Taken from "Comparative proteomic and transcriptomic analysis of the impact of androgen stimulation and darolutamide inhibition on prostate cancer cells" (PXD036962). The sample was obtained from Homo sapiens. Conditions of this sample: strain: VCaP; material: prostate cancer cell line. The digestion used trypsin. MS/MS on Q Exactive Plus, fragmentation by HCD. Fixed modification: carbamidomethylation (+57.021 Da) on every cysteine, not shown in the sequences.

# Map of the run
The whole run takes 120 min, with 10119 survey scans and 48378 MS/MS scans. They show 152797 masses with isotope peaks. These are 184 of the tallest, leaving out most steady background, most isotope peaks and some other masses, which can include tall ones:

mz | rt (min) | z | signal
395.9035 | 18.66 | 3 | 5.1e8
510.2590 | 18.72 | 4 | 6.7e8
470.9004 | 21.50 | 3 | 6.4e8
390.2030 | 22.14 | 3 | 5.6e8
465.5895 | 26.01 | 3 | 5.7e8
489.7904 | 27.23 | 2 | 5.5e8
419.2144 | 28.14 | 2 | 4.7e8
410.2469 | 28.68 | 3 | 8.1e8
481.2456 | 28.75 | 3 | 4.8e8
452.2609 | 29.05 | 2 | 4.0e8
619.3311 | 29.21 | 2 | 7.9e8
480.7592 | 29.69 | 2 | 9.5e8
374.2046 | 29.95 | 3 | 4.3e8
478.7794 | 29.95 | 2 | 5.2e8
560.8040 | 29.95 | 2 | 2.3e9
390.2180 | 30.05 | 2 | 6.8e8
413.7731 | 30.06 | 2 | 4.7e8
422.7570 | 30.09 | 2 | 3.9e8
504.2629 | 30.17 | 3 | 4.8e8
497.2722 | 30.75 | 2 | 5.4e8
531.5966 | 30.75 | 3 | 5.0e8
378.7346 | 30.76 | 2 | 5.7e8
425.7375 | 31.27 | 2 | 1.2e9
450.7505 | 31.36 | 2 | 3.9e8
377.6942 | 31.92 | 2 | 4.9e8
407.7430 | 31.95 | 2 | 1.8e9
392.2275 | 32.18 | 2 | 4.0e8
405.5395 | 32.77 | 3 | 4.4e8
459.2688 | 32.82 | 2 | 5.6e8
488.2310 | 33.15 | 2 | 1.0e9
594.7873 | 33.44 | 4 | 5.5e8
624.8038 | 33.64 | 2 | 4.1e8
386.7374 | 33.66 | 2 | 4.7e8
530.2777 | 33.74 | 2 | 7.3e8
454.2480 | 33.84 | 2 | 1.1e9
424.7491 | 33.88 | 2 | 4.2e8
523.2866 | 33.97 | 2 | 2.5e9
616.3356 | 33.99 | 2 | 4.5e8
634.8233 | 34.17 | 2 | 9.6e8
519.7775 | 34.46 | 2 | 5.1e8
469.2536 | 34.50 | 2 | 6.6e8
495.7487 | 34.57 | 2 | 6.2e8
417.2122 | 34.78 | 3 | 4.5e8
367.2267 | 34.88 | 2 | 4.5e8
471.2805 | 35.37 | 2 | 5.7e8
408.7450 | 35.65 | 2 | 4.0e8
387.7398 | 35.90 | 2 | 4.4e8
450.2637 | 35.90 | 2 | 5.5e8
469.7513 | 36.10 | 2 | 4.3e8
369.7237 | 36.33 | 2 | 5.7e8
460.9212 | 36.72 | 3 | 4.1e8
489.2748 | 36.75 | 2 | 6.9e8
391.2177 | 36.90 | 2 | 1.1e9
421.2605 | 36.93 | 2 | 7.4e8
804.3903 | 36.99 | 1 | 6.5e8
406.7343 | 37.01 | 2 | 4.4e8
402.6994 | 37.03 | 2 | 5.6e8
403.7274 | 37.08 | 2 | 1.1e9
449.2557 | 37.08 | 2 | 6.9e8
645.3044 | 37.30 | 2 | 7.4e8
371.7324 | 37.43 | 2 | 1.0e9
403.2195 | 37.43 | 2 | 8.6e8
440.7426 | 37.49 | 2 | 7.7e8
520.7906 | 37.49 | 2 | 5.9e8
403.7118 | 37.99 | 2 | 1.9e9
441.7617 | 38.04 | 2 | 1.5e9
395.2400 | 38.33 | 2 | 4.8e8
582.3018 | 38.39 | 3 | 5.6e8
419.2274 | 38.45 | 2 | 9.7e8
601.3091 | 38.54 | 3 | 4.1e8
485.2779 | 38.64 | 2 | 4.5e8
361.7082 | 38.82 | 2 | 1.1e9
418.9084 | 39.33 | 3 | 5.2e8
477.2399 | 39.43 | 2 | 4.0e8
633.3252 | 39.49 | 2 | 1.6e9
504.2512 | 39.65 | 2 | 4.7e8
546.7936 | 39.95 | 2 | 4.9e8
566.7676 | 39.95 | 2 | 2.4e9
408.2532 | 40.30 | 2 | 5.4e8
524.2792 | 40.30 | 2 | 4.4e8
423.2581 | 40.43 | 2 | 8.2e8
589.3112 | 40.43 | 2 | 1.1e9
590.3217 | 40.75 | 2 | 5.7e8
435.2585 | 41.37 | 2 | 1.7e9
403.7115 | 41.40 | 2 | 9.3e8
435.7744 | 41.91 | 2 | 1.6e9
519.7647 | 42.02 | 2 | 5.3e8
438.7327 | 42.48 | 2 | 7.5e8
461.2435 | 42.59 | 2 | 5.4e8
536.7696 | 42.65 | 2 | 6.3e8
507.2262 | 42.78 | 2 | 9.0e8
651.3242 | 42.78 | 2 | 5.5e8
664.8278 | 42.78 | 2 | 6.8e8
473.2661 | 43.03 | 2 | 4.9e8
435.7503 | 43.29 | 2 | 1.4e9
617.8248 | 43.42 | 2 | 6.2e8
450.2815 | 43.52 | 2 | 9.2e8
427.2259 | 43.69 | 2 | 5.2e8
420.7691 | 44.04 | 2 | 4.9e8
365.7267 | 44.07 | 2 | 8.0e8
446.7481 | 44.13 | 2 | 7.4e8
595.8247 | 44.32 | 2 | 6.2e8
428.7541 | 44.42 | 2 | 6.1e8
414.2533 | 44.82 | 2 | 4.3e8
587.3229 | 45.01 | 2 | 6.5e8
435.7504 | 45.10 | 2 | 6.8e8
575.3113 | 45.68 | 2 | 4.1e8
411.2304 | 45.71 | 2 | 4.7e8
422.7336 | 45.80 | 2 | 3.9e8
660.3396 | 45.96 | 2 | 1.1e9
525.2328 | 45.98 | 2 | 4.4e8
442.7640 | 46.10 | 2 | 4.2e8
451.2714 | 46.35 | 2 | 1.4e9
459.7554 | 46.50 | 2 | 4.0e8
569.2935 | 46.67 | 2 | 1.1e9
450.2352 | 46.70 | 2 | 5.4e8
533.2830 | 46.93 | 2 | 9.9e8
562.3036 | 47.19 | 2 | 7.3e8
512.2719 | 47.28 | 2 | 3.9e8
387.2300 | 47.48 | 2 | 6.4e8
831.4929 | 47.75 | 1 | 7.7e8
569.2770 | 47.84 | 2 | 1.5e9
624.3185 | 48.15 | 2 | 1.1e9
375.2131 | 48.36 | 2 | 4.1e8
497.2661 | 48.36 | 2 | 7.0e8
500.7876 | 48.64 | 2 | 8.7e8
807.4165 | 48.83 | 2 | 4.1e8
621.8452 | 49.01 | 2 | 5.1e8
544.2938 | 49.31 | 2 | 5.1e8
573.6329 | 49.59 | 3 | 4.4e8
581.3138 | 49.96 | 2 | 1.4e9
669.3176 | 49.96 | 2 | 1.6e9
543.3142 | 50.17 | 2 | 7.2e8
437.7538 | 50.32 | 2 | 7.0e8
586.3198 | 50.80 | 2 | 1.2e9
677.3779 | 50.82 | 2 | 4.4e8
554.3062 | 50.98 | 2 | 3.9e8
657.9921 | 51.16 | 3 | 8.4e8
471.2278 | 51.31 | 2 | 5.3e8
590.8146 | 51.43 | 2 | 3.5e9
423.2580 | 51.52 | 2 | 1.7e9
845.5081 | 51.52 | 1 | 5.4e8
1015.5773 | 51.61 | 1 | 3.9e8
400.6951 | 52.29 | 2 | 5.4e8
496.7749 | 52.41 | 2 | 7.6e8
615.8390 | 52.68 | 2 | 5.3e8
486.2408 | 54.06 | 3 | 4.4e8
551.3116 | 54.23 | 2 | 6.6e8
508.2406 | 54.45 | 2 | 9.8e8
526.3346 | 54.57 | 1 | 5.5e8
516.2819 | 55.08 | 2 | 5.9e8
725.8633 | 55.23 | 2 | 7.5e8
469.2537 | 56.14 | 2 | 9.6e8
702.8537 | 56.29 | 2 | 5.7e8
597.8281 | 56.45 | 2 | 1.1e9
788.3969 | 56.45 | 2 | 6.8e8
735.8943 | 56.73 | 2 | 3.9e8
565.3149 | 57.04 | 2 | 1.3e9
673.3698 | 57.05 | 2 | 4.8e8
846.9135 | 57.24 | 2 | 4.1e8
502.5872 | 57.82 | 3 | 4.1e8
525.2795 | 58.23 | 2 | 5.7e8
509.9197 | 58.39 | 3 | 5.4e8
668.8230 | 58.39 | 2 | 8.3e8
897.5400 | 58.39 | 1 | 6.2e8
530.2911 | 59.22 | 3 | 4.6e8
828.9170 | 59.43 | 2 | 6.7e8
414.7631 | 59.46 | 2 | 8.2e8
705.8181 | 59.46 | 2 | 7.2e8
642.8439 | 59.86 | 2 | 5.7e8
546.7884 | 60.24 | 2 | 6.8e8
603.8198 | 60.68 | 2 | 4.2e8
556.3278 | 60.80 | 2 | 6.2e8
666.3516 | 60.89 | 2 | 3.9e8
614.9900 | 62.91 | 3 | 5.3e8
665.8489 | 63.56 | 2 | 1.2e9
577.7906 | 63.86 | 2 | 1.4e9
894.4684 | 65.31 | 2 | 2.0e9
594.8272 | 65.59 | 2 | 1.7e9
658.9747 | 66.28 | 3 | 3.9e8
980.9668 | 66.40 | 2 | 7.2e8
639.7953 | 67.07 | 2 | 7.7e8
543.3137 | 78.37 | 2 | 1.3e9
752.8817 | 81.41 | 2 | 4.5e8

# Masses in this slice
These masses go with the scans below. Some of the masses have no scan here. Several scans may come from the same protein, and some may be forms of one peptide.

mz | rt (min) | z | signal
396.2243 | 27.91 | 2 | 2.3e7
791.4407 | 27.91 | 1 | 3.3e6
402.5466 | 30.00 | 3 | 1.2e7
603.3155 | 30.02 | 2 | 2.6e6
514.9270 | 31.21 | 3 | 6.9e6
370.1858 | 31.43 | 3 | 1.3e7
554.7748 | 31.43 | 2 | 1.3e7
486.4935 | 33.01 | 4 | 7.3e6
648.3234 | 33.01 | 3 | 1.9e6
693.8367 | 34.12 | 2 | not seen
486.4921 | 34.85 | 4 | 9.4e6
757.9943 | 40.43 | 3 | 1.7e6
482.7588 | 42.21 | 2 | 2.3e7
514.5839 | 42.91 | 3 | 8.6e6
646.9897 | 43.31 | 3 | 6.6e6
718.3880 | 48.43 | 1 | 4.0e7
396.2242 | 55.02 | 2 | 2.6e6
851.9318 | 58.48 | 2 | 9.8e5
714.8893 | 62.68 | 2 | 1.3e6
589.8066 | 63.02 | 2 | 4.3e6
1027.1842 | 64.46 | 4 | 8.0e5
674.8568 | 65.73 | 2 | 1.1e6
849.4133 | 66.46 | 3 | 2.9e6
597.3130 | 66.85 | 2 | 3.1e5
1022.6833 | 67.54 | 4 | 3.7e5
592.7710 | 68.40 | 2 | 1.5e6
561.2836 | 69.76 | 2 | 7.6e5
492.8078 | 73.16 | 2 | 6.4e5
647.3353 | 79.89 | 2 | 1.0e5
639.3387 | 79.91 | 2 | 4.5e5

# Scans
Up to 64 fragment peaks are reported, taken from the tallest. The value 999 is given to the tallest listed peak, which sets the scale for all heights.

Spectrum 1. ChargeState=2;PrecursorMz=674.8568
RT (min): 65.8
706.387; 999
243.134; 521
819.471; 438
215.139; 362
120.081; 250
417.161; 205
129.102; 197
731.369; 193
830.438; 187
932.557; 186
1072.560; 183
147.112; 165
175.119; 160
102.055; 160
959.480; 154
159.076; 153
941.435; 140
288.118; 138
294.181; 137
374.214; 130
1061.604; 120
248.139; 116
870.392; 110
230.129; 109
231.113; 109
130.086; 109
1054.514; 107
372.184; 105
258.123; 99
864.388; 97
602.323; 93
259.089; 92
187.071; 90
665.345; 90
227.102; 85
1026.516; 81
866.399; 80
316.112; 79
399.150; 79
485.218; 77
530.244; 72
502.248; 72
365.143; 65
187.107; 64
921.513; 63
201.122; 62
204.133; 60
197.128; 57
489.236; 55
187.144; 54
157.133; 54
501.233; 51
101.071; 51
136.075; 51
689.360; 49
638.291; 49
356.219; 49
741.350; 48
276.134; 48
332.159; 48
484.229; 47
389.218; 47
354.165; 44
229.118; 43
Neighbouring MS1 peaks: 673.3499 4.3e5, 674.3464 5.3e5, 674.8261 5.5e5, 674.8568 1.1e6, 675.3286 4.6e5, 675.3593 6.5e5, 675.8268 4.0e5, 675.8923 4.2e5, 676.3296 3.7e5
Fragment assignments: y1 +R 175.119; y6 706.387; y7 +L 819.471; y8 +I 932.557; y9 +E 1061.604; b2 +TG 159.076; b3 +E 288.118; b4 +E 417.161; b5 +I 530.244; y6-NH3 689.360; b4-H2O 399.150; a5 502.248; internal GEE 316.112; internal PAY 332.159; internal EIL 356.219; E immonium 102.055; Y immonium 136.075
Putative peptide: TGEEILPAYLSR
Conf.: 0.99
Next best: none
Source protein: Ral GTPase-activating protein subunit beta (RALGAPB, Q86X10)
Looks chimeric with: QFLEVELDQAR, 2+, precursor 674.35. Ions: b2 276.134; y3 374.214; b3 389.218; y5 602.323; y6 731.369; y7 830.438; y8 959.480; y9 1072.560

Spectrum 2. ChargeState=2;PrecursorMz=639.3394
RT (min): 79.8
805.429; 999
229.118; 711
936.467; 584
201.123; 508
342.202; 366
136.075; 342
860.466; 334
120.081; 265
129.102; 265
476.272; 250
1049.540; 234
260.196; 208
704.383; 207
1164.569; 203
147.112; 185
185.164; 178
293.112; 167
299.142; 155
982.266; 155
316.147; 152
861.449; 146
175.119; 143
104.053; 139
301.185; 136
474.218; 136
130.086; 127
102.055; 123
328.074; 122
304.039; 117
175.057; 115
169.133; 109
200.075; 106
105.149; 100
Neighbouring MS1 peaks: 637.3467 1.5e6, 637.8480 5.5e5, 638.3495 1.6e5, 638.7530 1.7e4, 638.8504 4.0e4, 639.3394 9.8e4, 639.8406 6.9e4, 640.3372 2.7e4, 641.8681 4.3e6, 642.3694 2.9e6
Fragment assignments: y1 +K 147.112; y2 +L 260.196; y4 +SE 476.272; y6 +EV 704.383; y7 +T 805.429; y8 +M 936.467; y9 +L 1049.540; y10 +D 1164.569; b2 +LD 229.118; b3 +L 342.202; y1-H2O 129.102; y1-NH3 130.086; a2 201.123; internal EVS 316.147; E immonium 102.055; M immonium 104.053
Putative peptide: LDLMTEVSELK
Conf.: 0.99
Next best: none
Source protein: Liprin-beta-2 (PPFIBP2, Q8ND30)

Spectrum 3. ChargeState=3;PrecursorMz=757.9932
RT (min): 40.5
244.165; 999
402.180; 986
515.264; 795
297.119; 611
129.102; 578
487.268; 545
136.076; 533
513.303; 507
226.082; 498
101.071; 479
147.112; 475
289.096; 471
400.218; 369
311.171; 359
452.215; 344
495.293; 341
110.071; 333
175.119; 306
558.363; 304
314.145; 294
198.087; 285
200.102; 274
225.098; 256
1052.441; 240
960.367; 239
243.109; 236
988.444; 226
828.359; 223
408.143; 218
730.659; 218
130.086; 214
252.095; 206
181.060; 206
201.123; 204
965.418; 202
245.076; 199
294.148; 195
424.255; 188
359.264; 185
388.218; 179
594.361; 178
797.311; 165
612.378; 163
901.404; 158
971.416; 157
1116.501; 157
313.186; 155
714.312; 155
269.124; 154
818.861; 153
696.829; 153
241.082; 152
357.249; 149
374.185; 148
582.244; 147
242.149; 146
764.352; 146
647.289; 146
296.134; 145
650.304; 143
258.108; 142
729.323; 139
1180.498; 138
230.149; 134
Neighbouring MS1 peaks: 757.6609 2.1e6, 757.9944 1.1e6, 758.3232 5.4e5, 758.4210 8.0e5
Fragment assignments: y1 +K 147.112; y2 +M(+15.99) 294.148; y4 +SA 452.215; y6 +FD 714.312; y7 +N 828.359; y8 +H 965.418; y9 +S 1052.441; y10 +Q 1180.498; y11 2+ +I 647.289; b2 +QN 243.109; b3 +A 314.145; y1-H2O 129.102; y1-NH3 130.086; y2-CH4SO 230.149; y4-CH4SO 388.218; y7-CH4SO 764.352; y9-CH4SO 988.444; y10-CH4SO 1116.501; y10-NH3 2+ 582.244; b2-H2O 225.098; b2-NH3 226.082; b3-H2O 296.134; b3-NH3 297.119; b7-H2O 797.311; b8-H2O 960.367; a1 101.071; H immonium 110.071; Y immonium 136.076
Putative peptide: QNAQEDEYIQSHNFDSAM(+15.99)K picked at isotope +1
Conf.: 0.99
Next best: none
Source protein: Ral GTPase-activating protein subunit alpha-2 (RALGAPA2, Q2PPJ7)

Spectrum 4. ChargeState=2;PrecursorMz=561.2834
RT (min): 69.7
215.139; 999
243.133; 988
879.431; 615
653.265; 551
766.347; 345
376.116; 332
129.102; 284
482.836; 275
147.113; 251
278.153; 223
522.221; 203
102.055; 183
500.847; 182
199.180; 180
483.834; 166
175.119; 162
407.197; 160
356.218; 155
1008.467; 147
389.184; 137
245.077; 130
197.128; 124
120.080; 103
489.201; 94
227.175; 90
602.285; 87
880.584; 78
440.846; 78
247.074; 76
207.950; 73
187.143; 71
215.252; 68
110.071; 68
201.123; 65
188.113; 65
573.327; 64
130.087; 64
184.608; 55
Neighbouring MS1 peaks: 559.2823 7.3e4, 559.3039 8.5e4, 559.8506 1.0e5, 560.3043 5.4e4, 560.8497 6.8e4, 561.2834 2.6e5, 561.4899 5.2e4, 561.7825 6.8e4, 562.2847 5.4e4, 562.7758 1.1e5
Fragment assignments: y1 +K 147.113; y2 +M 278.153; y3 +E 407.197; y4 +D 522.221; y5 +M 653.265; y6 +I 766.347; y7 +L 879.431; y8 +E 1008.467; b2 +LE 243.133; b3 +L 356.218; y1-H2O 129.102; y1-NH3 130.087; y3-H2O 389.184; a2 215.139; internal LI-CO 199.180; internal LI 227.175; internal DE 245.077; internal MD 247.074; internal MDE 376.116; internal IMDE 489.201; E immonium 102.055
Putative peptide: LELIMDEMK
Conf.: 0.99
Next best: none
Source protein: Pumilio homolog 3 (PUM3, Q15397)

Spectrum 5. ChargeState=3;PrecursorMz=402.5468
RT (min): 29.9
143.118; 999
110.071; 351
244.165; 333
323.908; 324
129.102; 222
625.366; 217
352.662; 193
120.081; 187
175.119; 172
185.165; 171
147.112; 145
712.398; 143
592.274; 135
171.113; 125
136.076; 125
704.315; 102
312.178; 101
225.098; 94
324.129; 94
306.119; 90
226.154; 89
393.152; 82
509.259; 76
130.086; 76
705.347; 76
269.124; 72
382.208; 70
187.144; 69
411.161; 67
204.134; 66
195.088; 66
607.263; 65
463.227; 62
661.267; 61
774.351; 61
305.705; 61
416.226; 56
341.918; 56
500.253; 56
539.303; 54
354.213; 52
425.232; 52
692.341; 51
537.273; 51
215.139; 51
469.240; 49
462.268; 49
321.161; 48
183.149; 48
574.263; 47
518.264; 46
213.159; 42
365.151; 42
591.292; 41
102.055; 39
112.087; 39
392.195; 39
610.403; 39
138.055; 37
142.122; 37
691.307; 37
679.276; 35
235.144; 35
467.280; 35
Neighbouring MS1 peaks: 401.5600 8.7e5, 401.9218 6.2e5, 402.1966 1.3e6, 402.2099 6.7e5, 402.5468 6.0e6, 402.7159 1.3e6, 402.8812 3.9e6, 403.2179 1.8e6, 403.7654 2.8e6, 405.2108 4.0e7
Fragment assignments: y1 +K 147.112; y2 +P 244.165; y6 625.366; y7 +S 712.398; y8 2+ +H 425.232; y10 2+ +EG 518.264; b2 +GI 171.113; y1-H2O 129.102; y1-NH3 130.086; y2-H2O 226.154; y8-H2O 2+ 416.226; y10-H2O 2+ 509.259; a2 143.118; internal PGN 269.124; internal EGH-H2O 306.119; internal EGH 324.129; internal PGNL 382.208; internal EGHS 411.161; E immonium 102.055; H immonium 110.071
Putative peptide: GIEGHSPGNLPK
Conf.: 0.99
Next best: none
Source protein: Zinc finger C2HC domain-containing protein 1A (ZC2HC1A, Q96GY0)

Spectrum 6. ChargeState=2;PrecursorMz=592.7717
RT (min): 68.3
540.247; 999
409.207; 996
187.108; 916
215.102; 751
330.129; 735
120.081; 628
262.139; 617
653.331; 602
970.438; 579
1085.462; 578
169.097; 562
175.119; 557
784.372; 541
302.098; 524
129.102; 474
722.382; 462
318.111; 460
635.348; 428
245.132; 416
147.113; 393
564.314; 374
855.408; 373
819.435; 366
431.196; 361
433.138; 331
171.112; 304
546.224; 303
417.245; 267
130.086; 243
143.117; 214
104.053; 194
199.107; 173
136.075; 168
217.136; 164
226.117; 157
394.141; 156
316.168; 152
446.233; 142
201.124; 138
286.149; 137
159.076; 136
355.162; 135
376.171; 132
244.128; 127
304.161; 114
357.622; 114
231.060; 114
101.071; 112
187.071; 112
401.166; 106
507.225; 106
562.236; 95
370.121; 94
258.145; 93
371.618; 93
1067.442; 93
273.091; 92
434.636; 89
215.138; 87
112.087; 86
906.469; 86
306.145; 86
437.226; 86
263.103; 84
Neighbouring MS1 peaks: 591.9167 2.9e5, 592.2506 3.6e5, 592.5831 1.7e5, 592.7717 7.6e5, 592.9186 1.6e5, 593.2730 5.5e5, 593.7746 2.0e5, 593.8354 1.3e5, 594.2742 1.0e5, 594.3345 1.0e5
Fragment assignments: y1 +K 147.113; y2 +D 262.139; y3 +F 409.207; y4 +M 540.247; y5 +L 653.331; y6 +M 784.372; y7 +A 855.408; y8 +D 970.438; y9 +D 1085.462; b2 +VD 215.102; b3 +D 330.129; b4 +A 401.166; y1-H2O 129.102; y1-NH3 130.086; y2-H2O 244.128; y9-H2O 1067.442; a2 187.108; internal DA-CO 159.076; internal DA 187.071; internal ML-CO 217.136; internal DD 231.060; internal ML 245.132; internal FD 263.103; internal DDA 302.098; internal AML 316.168; internal DAM 318.111; internal MLM 376.171; internal MFD 394.141; internal DAML 431.196; internal DDAM 433.138; internal LMFD 507.225; M immonium 104.053; F immonium 120.081
Putative peptide: VDDAMLMFDK
Conf.: 0.99
Next best: none
Source protein: RNA-binding protein Musashi homolog 1 (MSI1, O43347)

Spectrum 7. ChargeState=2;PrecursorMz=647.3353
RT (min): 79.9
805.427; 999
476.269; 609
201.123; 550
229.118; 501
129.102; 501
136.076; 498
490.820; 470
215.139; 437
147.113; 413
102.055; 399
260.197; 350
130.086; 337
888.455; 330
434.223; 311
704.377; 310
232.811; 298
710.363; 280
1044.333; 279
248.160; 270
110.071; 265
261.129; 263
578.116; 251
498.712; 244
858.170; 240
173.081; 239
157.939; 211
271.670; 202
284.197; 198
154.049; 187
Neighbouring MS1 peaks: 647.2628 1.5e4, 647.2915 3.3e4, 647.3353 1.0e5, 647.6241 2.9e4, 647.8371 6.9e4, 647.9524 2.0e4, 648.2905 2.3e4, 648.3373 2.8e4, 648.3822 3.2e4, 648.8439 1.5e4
Against scan 2, this peptide measures about 15.99 Da heavier. The peaks in common include scan 2's b2, y1, y2, y4, y6 and y7.
Fragment assignments: y1 +K 147.113; y2 +L 260.197; y4 +SE 476.269; y6 +EV 704.377; y7 +T 805.427; b2 +LD 229.118; y1-H2O 129.102; y1-NH3 130.086; a2 201.123; E immonium 102.055
Putative peptide: LDLM(+15.99)TEVSELK
Conf.: 0.99
Next best: none
Source protein: Liprin-beta-2 (PPFIBP2, Q8ND30)

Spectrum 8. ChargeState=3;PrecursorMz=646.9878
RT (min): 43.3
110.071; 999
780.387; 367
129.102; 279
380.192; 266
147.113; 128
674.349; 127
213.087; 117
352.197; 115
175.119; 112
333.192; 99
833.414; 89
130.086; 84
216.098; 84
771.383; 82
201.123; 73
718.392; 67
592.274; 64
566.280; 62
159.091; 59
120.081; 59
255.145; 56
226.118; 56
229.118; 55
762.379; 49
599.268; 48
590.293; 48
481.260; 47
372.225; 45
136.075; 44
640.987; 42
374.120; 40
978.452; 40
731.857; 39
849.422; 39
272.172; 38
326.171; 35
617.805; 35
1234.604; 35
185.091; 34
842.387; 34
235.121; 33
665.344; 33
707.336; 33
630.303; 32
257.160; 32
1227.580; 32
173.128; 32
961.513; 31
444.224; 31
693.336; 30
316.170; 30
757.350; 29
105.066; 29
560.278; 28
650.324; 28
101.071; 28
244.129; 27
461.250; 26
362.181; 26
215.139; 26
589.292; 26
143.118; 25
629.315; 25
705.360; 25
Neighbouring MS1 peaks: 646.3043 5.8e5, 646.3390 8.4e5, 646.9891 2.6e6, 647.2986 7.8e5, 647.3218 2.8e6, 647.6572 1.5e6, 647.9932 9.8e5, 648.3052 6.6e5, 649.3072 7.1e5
Fragment assignments: y1 +K 147.113; y2 +W 333.192; y3 +Q 461.250; y4 +E 590.293; y5 +K 718.392; y6 +D 833.414; y7 +K 961.513; y7 2+ 481.260; y9 2+ +TD 589.292; y10 +G 1234.604; y10 2+ 617.805; y11 2+ +L 674.349; y12 2+ +D 731.857; y13 2+ +P 780.387; y14 3+ +H 566.280; b3 +(+27.99)-TLH 380.192; b5 +PD 592.274; b6 +L 705.360; b7 +G 762.379; b9 +TD 978.452; y1-H2O 129.102; y1-NH3 130.086; y3-NH3 444.224; y11-H2O 2+ 665.344; y13-H2O 2+ 771.383; b3-H2O 362.181; a2 215.139; a3 352.197; parent-H2O 3+ 640.987; internal PD-CO 185.091; internal DL-CO 201.123; internal PD 213.087; internal DL 229.118; internal HP 235.121; internal DK 244.129; internal PDL 326.171; internal KDK 372.225; internal PDLGTD 599.268; Q immonium 101.071; H immonium 110.071; W immonium 159.091
Putative peptide: (+27.99)-TLHPDLGTDKDKEQWK
Conf.: 0.65
Next best: none of these (0.35)
Source protein: L-lactate dehydrogenase A chain (LDHA, P00338), if the peptide is right

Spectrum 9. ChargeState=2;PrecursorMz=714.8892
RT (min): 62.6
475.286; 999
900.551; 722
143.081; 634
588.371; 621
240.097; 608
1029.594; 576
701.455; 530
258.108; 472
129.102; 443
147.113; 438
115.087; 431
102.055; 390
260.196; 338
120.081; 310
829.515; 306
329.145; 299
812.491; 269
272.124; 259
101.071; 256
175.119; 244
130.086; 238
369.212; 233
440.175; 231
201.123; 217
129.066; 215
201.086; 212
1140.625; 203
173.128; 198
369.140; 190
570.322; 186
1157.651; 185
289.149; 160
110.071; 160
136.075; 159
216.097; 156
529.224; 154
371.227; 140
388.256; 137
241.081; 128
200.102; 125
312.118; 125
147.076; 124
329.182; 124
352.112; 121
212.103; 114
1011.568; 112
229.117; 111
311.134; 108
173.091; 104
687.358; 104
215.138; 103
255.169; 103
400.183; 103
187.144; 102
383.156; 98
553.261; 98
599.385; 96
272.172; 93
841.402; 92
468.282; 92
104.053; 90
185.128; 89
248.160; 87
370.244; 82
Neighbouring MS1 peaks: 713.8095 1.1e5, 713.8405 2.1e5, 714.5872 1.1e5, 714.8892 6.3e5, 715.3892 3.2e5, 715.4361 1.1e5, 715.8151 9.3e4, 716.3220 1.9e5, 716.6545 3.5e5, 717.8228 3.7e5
Fragment assignments: y1 +K 147.113; y2 +L 260.196; y3 +Q 388.256; y4 +S 475.286; y5 +L 588.371; y6 +L 701.455; y7 +Q 829.515; y8 +A 900.551; y9 +E 1029.594; y10 +Q 1157.651; b2 +AA 143.081; b3 +E 272.124; b4 +Q 400.183; b5 +E 529.224; b8 +AQL 841.402; y1-H2O 129.102; y1-NH3 130.086; y3-H2O 370.244; y3-NH3 371.227; y7-NH3 812.491; y10-NH3 1140.625; y10-H2O 2+ 570.322; b4-NH3 383.156; a2 115.087; internal AE-CO 173.091; internal LS-CO 173.128; internal AQ 200.102; internal AE 201.086; internal LS 201.123; internal SQ 216.097; internal EQ-H2O 240.097; internal EQ 258.108; internal AEQ-H2O 311.134; internal AEQ 329.145; internal LSQ 329.182; Q immonium 101.071; E immonium 102.055
Putative peptide: AAEQEAQLLSQLK
Conf.: 0.99
Next best: none
Source protein: Serine/threonine-protein kinase Nek4 (NEK4, P51957)

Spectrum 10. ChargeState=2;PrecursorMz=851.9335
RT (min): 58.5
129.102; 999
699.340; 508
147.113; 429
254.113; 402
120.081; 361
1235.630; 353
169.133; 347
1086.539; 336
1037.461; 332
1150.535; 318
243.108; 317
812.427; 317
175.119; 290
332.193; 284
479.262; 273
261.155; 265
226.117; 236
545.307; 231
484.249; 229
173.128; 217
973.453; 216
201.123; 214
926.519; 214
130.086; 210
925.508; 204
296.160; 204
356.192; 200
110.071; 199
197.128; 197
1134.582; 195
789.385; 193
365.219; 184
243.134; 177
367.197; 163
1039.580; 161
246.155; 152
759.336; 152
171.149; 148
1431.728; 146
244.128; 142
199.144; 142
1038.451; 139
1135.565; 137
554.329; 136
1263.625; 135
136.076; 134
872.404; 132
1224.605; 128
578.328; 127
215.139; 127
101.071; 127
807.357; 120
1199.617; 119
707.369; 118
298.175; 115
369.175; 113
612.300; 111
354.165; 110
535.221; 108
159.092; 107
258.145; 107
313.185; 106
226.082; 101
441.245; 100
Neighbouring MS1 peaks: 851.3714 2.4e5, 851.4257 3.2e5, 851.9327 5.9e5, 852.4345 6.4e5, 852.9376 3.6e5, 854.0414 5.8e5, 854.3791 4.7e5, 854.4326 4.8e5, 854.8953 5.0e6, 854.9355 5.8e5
Fragment assignments: y1 +K 147.113; y2 +N 261.155; y3 +A 332.193; y4 +F 479.262; y5 +V 578.328; y6 +E 707.369; y10 1134.582; y11 +T 1235.630; y13 +PV 1431.728; b3 +(+27.99)-DKP 369.175; b11 1224.605; y1-H2O 129.102; y1-NH3 130.086; b2-H2O 254.113; a2 244.128; internal VTG 258.145; internal PVT 298.175; internal PVTGEQ 612.300; Q immonium 101.071; F immonium 120.081
Putative peptide: (+27.99)-DKPVTGEQIEVFANK
Conf.: 0.90
Next best: none
Source protein: THO complex subunit 1 (THOC1, Q96FV9)

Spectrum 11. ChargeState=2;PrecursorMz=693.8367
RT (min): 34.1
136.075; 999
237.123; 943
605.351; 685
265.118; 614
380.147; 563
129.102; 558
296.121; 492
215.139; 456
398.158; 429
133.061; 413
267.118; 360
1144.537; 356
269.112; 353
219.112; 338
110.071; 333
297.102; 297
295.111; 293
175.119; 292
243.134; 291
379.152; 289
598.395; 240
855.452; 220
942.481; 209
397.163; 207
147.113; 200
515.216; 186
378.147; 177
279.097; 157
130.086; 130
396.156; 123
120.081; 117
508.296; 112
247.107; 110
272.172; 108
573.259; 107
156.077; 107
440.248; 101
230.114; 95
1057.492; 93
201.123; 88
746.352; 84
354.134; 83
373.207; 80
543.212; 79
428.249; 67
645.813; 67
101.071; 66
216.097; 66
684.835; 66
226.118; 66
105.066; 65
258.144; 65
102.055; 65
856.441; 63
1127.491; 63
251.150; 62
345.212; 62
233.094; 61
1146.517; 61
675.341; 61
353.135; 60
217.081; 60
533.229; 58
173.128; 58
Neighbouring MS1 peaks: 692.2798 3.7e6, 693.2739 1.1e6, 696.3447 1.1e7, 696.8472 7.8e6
Fragment assignments: y1 +R 175.119; y4 +PHV 508.296; y5 +P 605.351; y7 +YS 855.452; y8 +S 942.481; y9 +D 1057.492; y10 +S 1144.537; b2 +LE 243.134; a2 215.139; parent-H2O 2+ 684.835; E immonium 102.055; H immonium 110.071; Y immonium 136.075
Putative peptide: LESDSYSPPHVR
Conf.: 0.99
Next best: none
Source protein: Ral GTPase-activating protein subunit beta (RALGAPB, Q86X10)

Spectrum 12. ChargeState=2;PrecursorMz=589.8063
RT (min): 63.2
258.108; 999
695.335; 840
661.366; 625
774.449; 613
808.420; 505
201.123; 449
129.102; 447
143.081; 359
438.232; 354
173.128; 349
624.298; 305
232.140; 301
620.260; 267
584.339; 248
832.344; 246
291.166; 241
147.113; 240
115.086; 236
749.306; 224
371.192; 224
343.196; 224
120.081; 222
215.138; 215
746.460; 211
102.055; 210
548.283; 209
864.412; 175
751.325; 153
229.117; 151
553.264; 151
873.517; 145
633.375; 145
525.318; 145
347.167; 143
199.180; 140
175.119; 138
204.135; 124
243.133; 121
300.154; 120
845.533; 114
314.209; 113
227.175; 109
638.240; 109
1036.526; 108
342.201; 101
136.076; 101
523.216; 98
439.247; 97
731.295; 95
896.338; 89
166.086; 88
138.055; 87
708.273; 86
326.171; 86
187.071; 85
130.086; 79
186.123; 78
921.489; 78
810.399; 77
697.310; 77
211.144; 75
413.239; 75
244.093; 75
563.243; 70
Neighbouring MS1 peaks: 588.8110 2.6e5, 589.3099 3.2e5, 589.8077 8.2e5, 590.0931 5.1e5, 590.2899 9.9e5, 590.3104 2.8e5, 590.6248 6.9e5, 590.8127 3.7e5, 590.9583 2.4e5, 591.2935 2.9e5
Fragment assignments: y1 +K 147.113; y2 +G 204.135; y3 +S 291.166; y4 +F 438.232; y5 +D 553.264; y6 +A 624.298; y7 +A 695.335; y8 +L 808.420; y10 +DL 1036.526; b2 +AA 143.081; b3 +D 258.108; b4 +L 371.192; y1-H2O 129.102; y1-NH3 130.086; y2-H2O 186.123; a2 115.086; a4 343.196; internal ADL 300.154; internal DLL 342.201; internal ADLL 413.239; F immonium 120.081
Putative peptide: AADLLAADFSGK
Conf.: 0.99
Next best: none
Source protein: Multiple C2 and transmembrane domain-containing protein 2 (MCTP2, Q6DN12)
Looks chimeric with: RDYLLLVM(+15.99)EGTDDGR, 3+, precursor 590.29. Ions: y1 175.119; y2 232.140; y3 347.167; b4 548.283; y5 563.243; y6 620.260; b5 661.366; y7 749.306; b6 774.449; b7 873.517; y8 896.338

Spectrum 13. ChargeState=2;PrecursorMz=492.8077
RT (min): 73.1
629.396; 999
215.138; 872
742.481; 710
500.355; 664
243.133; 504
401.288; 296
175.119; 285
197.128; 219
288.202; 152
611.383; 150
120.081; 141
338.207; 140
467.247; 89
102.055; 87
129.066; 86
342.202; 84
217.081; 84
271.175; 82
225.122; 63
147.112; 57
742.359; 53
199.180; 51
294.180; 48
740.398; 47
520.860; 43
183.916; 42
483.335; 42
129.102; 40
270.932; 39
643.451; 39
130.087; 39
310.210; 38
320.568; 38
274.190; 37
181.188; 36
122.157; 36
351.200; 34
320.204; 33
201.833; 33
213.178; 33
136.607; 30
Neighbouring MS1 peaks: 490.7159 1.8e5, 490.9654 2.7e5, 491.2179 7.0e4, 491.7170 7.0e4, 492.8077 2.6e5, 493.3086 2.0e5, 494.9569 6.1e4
Fragment assignments: y1 +R 175.119; y2 +L 288.202; y3 +I 401.288; y4 +V 500.355; y5 +E 629.396; y6 +I 742.481; b2 +EI 243.133; y2-NH3 271.175; y5-H2O 611.383; b2-H2O 225.122; b3-H2O 338.207; b4-H2O 467.247; a1 102.055; a2 215.138; internal IEV 342.202
Putative peptide: EIIEVILR
Conf.: 0.99
Next best: none
Source protein: Ral GTPase-activating protein subunit alpha-2 (RALGAPA2, Q2PPJ7)

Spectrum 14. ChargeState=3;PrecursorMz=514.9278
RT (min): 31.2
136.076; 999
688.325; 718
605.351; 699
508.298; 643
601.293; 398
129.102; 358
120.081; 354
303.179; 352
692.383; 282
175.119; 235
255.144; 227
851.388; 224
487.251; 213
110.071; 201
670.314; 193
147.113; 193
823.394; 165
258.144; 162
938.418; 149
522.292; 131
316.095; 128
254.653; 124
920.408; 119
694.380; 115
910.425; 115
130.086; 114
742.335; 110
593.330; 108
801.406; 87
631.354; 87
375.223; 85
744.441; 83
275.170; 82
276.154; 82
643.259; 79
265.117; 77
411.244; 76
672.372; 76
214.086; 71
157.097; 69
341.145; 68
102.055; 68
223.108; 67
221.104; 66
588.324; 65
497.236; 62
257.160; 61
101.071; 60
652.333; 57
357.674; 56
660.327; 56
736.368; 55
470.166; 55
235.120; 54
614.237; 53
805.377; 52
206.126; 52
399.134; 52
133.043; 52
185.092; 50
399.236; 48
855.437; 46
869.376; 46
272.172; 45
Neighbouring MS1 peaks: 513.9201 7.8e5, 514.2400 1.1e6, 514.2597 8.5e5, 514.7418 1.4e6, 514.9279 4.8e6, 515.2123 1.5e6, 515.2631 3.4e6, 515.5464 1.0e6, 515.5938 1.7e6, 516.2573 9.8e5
Relative to scan 11, this peptide measures about 156.10 Da heavier. Shared peaks include that scan's y1, y4 and y5. Shifted by that mass: that scan's b2 to 399.236 (b3 here).
Fragment assignments: y1 +R 175.119; y3 +HV 411.244; y3 2+ 206.126; y4 +P 508.298; y4 2+ 254.653; y5 +P 605.351; y5 2+ 303.179; y6 +S 692.383; b3 +RLE 399.236; b5 +SD 601.293; b6 +S 688.325; b7 +Y 851.388; b8 +S 938.418; y2-NH3 257.160; y5-NH3 588.324; b6-H2O 670.314; b8-H2O 920.408; a6 660.327; a7 823.394; a8 910.425; internal SP-CO 157.097; internal SP 185.092; internal PH 235.120; E immonium 102.055; H immonium 110.071; Y immonium 136.076
Putative peptide: RLESDSYSPPHVR
Conf.: 0.99
Next best: none
Source protein: Ral GTPase-activating protein subunit beta (RALGAPB, Q86X10)

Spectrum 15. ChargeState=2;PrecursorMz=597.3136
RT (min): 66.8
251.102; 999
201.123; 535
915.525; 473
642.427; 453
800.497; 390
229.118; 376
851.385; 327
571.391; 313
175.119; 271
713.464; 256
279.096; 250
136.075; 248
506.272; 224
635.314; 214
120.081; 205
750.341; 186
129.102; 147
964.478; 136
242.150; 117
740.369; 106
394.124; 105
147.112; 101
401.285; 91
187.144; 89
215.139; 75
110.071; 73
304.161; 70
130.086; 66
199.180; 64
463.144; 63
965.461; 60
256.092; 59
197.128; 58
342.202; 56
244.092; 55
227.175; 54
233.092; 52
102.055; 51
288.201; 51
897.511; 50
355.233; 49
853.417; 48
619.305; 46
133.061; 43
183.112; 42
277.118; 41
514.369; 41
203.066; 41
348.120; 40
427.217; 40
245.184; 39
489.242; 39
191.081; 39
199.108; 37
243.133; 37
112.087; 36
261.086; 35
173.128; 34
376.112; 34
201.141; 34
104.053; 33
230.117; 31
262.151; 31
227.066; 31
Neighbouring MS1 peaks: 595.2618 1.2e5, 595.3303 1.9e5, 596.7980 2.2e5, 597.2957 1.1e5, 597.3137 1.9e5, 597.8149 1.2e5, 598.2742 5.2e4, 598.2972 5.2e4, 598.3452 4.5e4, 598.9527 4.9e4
Fragment assignments: y1 +R 175.119; y2 +I 288.201; y3 +L 401.285; y4 +L 514.369; y5 +G 571.391; y6 +A 642.427; y7 +A 713.464; y8 +S 800.497; y9 +D 915.525; b2 +DY 279.096; b3 +D 394.124; y9-H2O 897.511; b2-H2O 261.086; b3-H2O 376.112; b4-H2O 463.144; a2 251.102; internal LL-CO 199.180; internal DS 203.066; internal LL 227.175; internal AGL 242.150; internal AGLL 355.233; R-NH3 immonium 112.087; Y immonium 136.075
Putative peptide: DYDSAAGLLIR
Conf.: 0.99
Next best: none
Source protein: a variant or close relative of Ral GTPase-activating protein subunit beta (RALGAPB, Q86X10)
Looks chimeric with: DLLTDEPFSR, 2+, precursor 596.80. Ions: b2 229.118; y2 262.151; b3 342.202; y4 506.272; y5 635.314; y6 750.341; y7 851.385

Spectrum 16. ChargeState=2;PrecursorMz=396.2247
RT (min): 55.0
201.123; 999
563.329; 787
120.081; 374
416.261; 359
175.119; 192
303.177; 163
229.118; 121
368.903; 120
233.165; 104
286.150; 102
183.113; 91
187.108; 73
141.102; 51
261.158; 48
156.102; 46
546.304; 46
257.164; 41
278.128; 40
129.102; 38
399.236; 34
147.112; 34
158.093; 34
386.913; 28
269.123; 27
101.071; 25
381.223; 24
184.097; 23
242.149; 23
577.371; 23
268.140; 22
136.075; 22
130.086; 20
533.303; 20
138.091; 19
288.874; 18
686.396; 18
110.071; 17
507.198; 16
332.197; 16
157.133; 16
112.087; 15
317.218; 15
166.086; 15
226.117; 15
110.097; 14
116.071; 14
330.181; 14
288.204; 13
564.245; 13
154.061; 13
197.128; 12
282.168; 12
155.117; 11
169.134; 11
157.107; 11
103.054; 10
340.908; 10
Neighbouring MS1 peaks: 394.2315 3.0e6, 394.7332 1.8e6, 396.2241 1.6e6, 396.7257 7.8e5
Fragment assignments: y1 +R 175.119; y2 +I 288.204; y4 +AG 416.261; y5 +F 563.329; y5 2+ 282.168; b2 +VE 229.118; y1-H2O 157.107; y1-NH3 158.093; y4-NH3 399.236; y5-NH3 546.304; a2 201.123; internal AGI 242.149; R-NH3 immonium 112.087; F immonium 120.081
Putative peptide: VEFAGIR
Conf.: 0.80
Next best: none of these (0.20)
Source protein: GATOR1 complex protein DEPDC5 (DEPDC5, O75140), if the peptide is right

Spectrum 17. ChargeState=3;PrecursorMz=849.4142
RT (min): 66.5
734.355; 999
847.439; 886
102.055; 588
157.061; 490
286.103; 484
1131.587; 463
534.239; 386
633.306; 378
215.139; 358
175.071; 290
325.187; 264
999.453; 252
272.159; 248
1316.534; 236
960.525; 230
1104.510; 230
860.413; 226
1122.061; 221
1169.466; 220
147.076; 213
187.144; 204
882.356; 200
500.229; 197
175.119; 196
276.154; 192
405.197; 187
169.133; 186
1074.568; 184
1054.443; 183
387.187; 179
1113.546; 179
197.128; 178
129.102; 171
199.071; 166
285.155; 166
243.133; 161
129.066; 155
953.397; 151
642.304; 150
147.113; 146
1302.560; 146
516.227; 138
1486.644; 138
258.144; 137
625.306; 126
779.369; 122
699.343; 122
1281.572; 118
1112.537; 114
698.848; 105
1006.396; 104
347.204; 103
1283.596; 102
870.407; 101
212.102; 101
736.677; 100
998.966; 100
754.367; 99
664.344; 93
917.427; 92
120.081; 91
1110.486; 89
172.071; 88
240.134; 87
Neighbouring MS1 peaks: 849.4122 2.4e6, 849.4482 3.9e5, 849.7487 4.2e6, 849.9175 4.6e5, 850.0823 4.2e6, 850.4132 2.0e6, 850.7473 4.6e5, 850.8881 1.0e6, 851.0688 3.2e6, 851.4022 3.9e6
Fragment assignments: y1 +K 147.113; y2 +E 276.154; y3 +E 405.197; y4 +E 534.239; y5 +V 633.306; y6 +T 734.355; y7 +L 847.439; y8 +L 960.525; y9 +N 1074.568; y10 +G 1131.587; y20 2+ 1122.061; b2 +SS 175.071; b5 +EPV 500.229; b12 1302.560; y1-H2O 129.102; y2-H2O 258.144; y3-H2O 387.187; y4-H2O 516.227; y20-NH3 2+ 1113.546; b2-H2O 157.061; b3-H2O 286.103; a2 147.076; internal PV-CO 169.133; internal GN 172.071; internal LT-CO 187.144; internal PV 197.128; internal LT 215.139; internal EL 243.133; internal LGN 285.155; internal PVQ 325.187; internal PVQYH 625.306; E immonium 102.055
Putative peptide: SSEPVQYHSSAELGNLLTVEEEK
Conf.: 0.99
Next best: none
Source protein: Ral GTPase-activating protein subunit alpha-2 (RALGAPA2, Q2PPJ7)

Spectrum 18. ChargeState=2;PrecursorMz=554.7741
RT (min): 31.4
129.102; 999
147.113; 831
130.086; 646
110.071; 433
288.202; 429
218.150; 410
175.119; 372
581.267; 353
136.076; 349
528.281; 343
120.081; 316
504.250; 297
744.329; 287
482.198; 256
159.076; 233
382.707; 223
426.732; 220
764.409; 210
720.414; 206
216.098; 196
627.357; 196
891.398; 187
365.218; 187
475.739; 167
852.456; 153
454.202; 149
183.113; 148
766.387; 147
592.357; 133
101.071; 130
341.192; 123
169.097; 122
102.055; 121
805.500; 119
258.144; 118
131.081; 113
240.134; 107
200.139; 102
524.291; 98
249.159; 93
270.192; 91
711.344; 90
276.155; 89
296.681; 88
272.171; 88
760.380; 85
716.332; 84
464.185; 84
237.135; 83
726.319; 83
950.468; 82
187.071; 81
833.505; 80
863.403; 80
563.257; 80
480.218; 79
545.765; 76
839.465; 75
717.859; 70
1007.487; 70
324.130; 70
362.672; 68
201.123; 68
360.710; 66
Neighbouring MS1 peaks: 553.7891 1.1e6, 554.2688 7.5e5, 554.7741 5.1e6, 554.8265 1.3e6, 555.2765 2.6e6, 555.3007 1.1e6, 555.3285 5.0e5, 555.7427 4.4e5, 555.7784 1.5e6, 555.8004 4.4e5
Fragment assignments: y1 +K 147.113; y2 +A 218.150; y3 +F 365.218; y4 +Y 528.281; y6 +HV 764.409; y6 2+ 382.707; y8 +GE 950.468; y8 2+ 475.739; y9 +G 1007.487; y9 2+ 504.250; b2 +TG 159.076; b3 +G 216.098; b5 +EH 482.198; b6 +V 581.267; b7 +Y 744.329; b8 +F 891.398; y1-H2O 129.102; y1-NH3 130.086; y2-H2O 200.139; y2-NH3 201.123; b5-H2O 464.185; b6-H2O 563.257; b7-H2O 726.319; a2 131.081; a5 454.202; a7 716.332; a8 863.403; parent-H2O 2+ 545.765; internal GE 187.071; internal HV 237.135; internal GEH 324.130; E immonium 102.055; H immonium 110.071; F immonium 120.081; Y immonium 136.076
Putative peptide: TGGEHVYFAK
Conf.: 0.99
Next best: none
Source protein: THO complex subunit 1 (THOC1, Q96FV9)

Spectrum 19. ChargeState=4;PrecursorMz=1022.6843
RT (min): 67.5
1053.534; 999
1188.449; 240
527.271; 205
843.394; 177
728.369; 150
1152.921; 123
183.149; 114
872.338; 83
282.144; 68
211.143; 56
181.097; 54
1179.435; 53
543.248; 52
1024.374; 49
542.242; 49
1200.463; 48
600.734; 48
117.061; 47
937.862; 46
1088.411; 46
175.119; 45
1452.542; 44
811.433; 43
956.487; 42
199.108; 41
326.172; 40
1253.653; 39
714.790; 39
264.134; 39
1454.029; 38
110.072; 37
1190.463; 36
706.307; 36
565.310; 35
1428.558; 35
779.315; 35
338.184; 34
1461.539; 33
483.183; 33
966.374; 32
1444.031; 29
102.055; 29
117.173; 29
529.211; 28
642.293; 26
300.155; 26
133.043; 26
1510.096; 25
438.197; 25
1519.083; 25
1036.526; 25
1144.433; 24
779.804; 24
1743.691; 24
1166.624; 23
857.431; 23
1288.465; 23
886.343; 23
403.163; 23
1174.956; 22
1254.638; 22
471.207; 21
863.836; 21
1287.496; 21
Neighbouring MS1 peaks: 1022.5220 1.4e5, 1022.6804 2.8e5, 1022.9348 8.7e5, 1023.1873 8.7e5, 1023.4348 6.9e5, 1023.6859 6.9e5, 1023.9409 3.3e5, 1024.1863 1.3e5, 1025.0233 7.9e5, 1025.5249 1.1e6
Fragment assignments: y1 +R 175.119; y2 +Y 338.184; y4 +NL 565.310; y5 +Y 728.369; y6 +D 843.394; y7 +I 956.487; y8 +P 1053.534; y8 2+ 527.271; y9 +I 1166.624; y10 +S 1253.653; b4 483.183; b10 1200.463; b10 2+ 600.734; b12 +VE 1428.558; b12 2+ 714.790; b13 2+ +E 779.315; b15 +GE 1743.691; b15 2+ 872.338; b16 2+ +M 937.862; b17 2+ +G 966.374; b19 2+ +DE 1088.411; b20 2+ +E 1152.921; b21 2+ +A 1188.449; b23 2+ +PT 1287.496; b26 2+ +TCS 1461.539; y8-NH3 1036.526; b15-NH3 2+ 863.836; b20-NH3 2+ 1144.433; b21-H2O 2+ 1179.435; b26-H2O 2+ 1452.542; internal PT-H2O 181.097; internal IP-CO 183.149; internal PT 199.108; internal IP 211.143; internal PTT-H2O 282.144; internal PTT 300.155; internal PID 326.172; internal GMDV 403.163; E immonium 102.055; H immonium 110.072; C(cam) immonium 133.043
Putative peptide: HTEDREEGMDVEEGEMGDEEAPTTCSIPIDYNLYR
Conf.: 0.99
Next best: none
Source protein: THO complex subunit 1 (THOC1, Q96FV9)

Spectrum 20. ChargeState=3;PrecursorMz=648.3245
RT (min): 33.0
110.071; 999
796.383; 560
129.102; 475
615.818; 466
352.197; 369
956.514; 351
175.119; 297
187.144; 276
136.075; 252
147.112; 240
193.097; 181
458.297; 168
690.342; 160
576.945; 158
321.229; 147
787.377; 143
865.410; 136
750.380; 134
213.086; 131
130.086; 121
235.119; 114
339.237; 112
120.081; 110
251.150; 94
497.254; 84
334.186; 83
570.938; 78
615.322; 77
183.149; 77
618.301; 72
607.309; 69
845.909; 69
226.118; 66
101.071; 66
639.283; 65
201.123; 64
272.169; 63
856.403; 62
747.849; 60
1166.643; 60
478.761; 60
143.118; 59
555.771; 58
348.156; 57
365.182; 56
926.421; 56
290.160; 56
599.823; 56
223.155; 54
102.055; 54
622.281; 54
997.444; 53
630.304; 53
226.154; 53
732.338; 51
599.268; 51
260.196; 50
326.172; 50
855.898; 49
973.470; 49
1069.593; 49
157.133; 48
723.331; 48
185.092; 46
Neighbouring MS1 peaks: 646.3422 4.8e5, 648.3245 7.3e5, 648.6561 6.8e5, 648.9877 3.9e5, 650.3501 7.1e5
Fragment assignments: y1 +K 147.112; y2 +W(+31.99) 365.182; y4 +EQ 622.281; y5 +K 750.380; y6 +D 865.410; y7 2+ +K 497.254; y11 2+ 690.342; y12 2+ +D 747.849; y13 2+ +P 796.383; y14 3+ +H 576.945; b3 +TLH 352.197; y1-H2O 129.102; y1-NH3 130.086; y2-NH3 348.156; y13-H2O 2+ 787.377; y14-H2O 2+ 855.898; y14-NH3 2+ 856.403; b3-H2O 334.186; a2 187.144; internal PD-CO 185.092; internal PD 213.086; internal LH-CO 223.155; internal HP 235.119; internal LH 251.150; internal PDL 326.172; internal PDLGTD 599.268; Q immonium 101.071; E immonium 102.055; H immonium 110.071
Putative peptide: TLHPDLGTDKDKEQW(+31.99)K
Conf.: 0.90
Next best: none
Source protein: L-lactate dehydrogenase A chain (LDHA, P00338)

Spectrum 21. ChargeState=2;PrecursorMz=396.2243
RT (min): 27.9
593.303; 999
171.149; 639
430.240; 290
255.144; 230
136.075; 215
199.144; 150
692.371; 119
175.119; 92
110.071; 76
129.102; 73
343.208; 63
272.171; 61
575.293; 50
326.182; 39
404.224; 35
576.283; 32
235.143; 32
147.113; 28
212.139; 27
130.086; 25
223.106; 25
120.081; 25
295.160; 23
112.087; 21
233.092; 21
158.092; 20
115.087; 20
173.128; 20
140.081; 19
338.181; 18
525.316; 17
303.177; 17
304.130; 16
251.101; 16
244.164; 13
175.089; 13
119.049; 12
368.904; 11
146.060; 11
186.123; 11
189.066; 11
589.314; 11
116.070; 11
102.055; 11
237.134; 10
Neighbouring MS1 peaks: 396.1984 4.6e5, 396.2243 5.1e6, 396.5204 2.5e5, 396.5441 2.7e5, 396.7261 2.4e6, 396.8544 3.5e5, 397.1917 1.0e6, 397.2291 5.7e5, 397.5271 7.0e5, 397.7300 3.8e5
Fragment assignments: y1 +R 175.119; y2 +P 272.171; y3 +A 343.208; y4 +S 430.240; y5 +Y 593.303; y6 +V 692.371; b2 +VV 199.144; y1-NH3 158.092; y2-NH3 255.144; y3-NH3 326.182; y5-H2O 575.293; a2 171.149; internal YS-CO 223.106; internal YS-H2O 233.092; internal YS 251.101; R-NH3 immonium 112.087; Y immonium 136.075
Putative peptide: VVYSAPR
Conf.: 0.99
Next best: none
Source protein: Claudin-3 (CLDN3, O15551)

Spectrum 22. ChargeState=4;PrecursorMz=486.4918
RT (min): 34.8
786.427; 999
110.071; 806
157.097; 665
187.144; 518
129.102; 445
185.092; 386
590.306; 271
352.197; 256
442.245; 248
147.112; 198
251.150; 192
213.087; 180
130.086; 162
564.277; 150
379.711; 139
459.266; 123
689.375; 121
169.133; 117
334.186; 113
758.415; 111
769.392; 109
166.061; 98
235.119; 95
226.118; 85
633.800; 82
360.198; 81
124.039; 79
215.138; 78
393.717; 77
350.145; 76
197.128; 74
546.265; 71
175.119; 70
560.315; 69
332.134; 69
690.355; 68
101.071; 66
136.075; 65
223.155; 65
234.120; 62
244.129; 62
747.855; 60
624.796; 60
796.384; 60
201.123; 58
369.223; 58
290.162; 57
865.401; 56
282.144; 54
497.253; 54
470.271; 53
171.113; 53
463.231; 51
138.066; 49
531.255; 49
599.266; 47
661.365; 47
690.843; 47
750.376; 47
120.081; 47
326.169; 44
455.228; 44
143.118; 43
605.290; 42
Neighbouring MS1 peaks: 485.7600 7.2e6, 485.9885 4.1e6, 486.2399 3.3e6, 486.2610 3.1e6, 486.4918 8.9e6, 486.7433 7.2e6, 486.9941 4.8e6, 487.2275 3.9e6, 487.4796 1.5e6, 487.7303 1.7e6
The same neutral mass as scan 20, at another charge, but 2 min later. Shared peaks include scan 20's b3, y1, y5, y6, y7 2+, y12 2+ and y13 2+.
Fragment assignments: y1 +K 147.112; y5 750.376; y6 +D 865.401; y7 2+ +K 497.253; y9 2+ +TD 605.290; y10 2+ +G 633.800; y12 2+ +DL 747.855; y13 2+ +P 796.384; y13 3+ 531.255; b2 +TL 215.138; b3 +H 352.197; b5 +PD 564.277; y1-H2O 129.102; y1-NH3 130.086; y10-H2O 2+ 624.796; b2-H2O 197.128; b3-H2O 334.186; b5-H2O 546.265; a2 187.144; internal PDL 326.169; internal HPD 350.145; internal LHPD 463.231; internal PDLGTD 599.266; Q immonium 101.071; H immonium 110.071
Putative peptide: TLHPDLGTDKDKEQW(+31.99)K
Conf.: 0.85
Next best: none of these (0.15)
Source protein: L-lactate dehydrogenase A chain (LDHA, P00338)

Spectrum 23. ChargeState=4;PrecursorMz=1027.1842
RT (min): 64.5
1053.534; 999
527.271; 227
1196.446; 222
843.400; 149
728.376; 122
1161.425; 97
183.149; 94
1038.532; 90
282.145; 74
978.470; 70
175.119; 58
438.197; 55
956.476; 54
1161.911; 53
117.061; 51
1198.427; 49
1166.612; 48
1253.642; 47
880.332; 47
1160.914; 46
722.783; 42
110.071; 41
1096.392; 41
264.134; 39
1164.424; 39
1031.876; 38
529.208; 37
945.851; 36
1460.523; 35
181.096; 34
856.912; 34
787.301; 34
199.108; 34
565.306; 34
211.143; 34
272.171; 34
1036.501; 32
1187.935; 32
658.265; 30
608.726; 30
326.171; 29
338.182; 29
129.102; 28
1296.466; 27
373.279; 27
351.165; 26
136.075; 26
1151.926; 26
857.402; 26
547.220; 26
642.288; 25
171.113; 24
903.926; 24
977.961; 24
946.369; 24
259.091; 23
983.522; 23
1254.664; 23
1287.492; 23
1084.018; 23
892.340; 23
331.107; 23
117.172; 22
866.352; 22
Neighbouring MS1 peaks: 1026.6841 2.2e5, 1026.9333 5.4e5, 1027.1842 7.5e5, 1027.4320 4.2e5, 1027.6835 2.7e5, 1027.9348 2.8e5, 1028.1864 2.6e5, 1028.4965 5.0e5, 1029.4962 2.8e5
Fragment assignments: y1 +R 175.119; y2 +Y 338.182; y4 +NL 565.306; y5 +Y 728.376; y6 +D 843.400; y7 +I 956.476; y8 +P 1053.534; y8 2+ 527.271; y9 +I 1166.612; y10 +S 1253.642; y14 2+ 856.912; b10 2+ 608.726; b11 2+ +V 658.265; b12 2+ +E 722.783; b13 2+ +E 787.301; b15 2+ +GE 880.332; b16 2+ +M 945.851; b18 2+ +GD 1031.876; b19 2+ +E 1096.392; b20 2+ +E 1160.914; b21 2+ +A 1196.446; y8-NH3 1036.501; b10-H2O 1198.427; b20-H2O 2+ 1151.926; b21-NH3 2+ 1187.935; b26-H2O 2+ 1460.523; internal PT-CO 171.113; internal PT-H2O 181.096; internal IP-CO 183.149; internal PT 199.108; internal IP 211.143; internal EE 259.091; internal PID 326.171; H immonium 110.071; Y immonium 136.075; b20 2+ isotope 1161.425
Putative peptide: HTEDREEGM(+15.99)DVEEGEMGDEEAPTTCSIPIDYNLYR picked at isotope +2
Conf.: 0.99
Next best: none
Source protein: THO complex subunit 1 (THOC1, Q96FV9)

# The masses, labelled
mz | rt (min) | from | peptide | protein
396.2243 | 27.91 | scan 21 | VVYSAPR | CLDN3
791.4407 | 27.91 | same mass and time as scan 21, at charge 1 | VVYSAPR | CLDN3
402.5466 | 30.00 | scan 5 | GIEGHSPGNLPK | ZC2HC1A
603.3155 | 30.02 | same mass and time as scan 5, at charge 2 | GIEGHSPGNLPK | ZC2HC1A
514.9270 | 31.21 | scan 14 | RLESDSYSPPHVR | RALGAPB
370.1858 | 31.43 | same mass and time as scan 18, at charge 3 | TGGEHVYFAK | THOC1
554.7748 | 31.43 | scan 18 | TGGEHVYFAK | THOC1
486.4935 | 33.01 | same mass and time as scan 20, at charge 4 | TLHPDLGTDKDKEQW(+31.99)K | LDHA
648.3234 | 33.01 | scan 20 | TLHPDLGTDKDKEQW(+31.99)K | LDHA
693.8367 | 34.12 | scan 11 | LESDSYSPPHVR | RALGAPB
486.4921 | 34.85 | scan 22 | TLHPDLGTDKDKEQW(+31.99)K | LDHA
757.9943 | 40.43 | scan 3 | QNAQEDEYIQSHNFDSAM(+15.99)K picked at isotope +1 | RALGAPA2
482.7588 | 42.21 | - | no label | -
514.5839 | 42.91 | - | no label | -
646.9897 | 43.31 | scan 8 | (+27.99)-TLHPDLGTDKDKEQWK (uncertain) | LDHA, if the peptide is right
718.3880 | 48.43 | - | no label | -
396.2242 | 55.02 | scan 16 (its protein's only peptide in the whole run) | VEFAGIR (uncertain) | DEPDC5, if the peptide is right (rests on one peptide)
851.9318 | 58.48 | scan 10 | (+27.99)-DKPVTGEQIEVFANK | THOC1
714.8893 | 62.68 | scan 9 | AAEQEAQLLSQLK | NEK4
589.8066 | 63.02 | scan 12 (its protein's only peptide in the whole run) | AADLLAADFSGK | MCTP2 (rests on one peptide)
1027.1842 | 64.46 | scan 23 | HTEDREEGM(+15.99)DVEEGEMGDEEAPTTCSIPIDYNLYR picked at isotope +2 | THOC1
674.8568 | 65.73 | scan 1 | TGEEILPAYLSR | RALGAPB
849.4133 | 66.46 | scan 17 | SSEPVQYHSSAELGNLLTVEEEK | RALGAPA2
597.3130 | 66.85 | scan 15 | DYDSAAGLLIR | a variant or close relative of RALGAPB
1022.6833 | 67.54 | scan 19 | HTEDREEGMDVEEGEMGDEEAPTTCSIPIDYNLYR | THOC1
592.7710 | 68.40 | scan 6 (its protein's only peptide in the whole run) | VDDAMLMFDK | MSI1 (rests on one peptide)
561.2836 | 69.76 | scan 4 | LELIMDEMK | PUM3
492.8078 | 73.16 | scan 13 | EIIEVILR | RALGAPA2
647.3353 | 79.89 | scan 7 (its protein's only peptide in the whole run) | LDLM(+15.99)TEVSELK | PPFIBP2 (rests on one peptide)
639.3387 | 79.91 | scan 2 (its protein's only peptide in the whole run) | LDLMTEVSELK | PPFIBP2 (rests on one peptide)

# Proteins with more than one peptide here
- Scans 1, 11, 14 and 15: 4 peptides of Ral GTPase-activating protein subunit beta (RALGAPB, Q86X10) or of its close relatives.
- Scans 3, 13 and 17: 3 peptides of Ral GTPase-activating protein subunit alpha-2 (RALGAPA2, Q2PPJ7). These scans cover residues 1341-1363 and 1559-1585 of its 1873 residues.
- Scans 10, 18, 19 and 23: 3 peptides of THO complex subunit 1 (THOC1, Q96FV9). These scans cover residues 202-236, 291-300 and 566-580 of its 657 residues.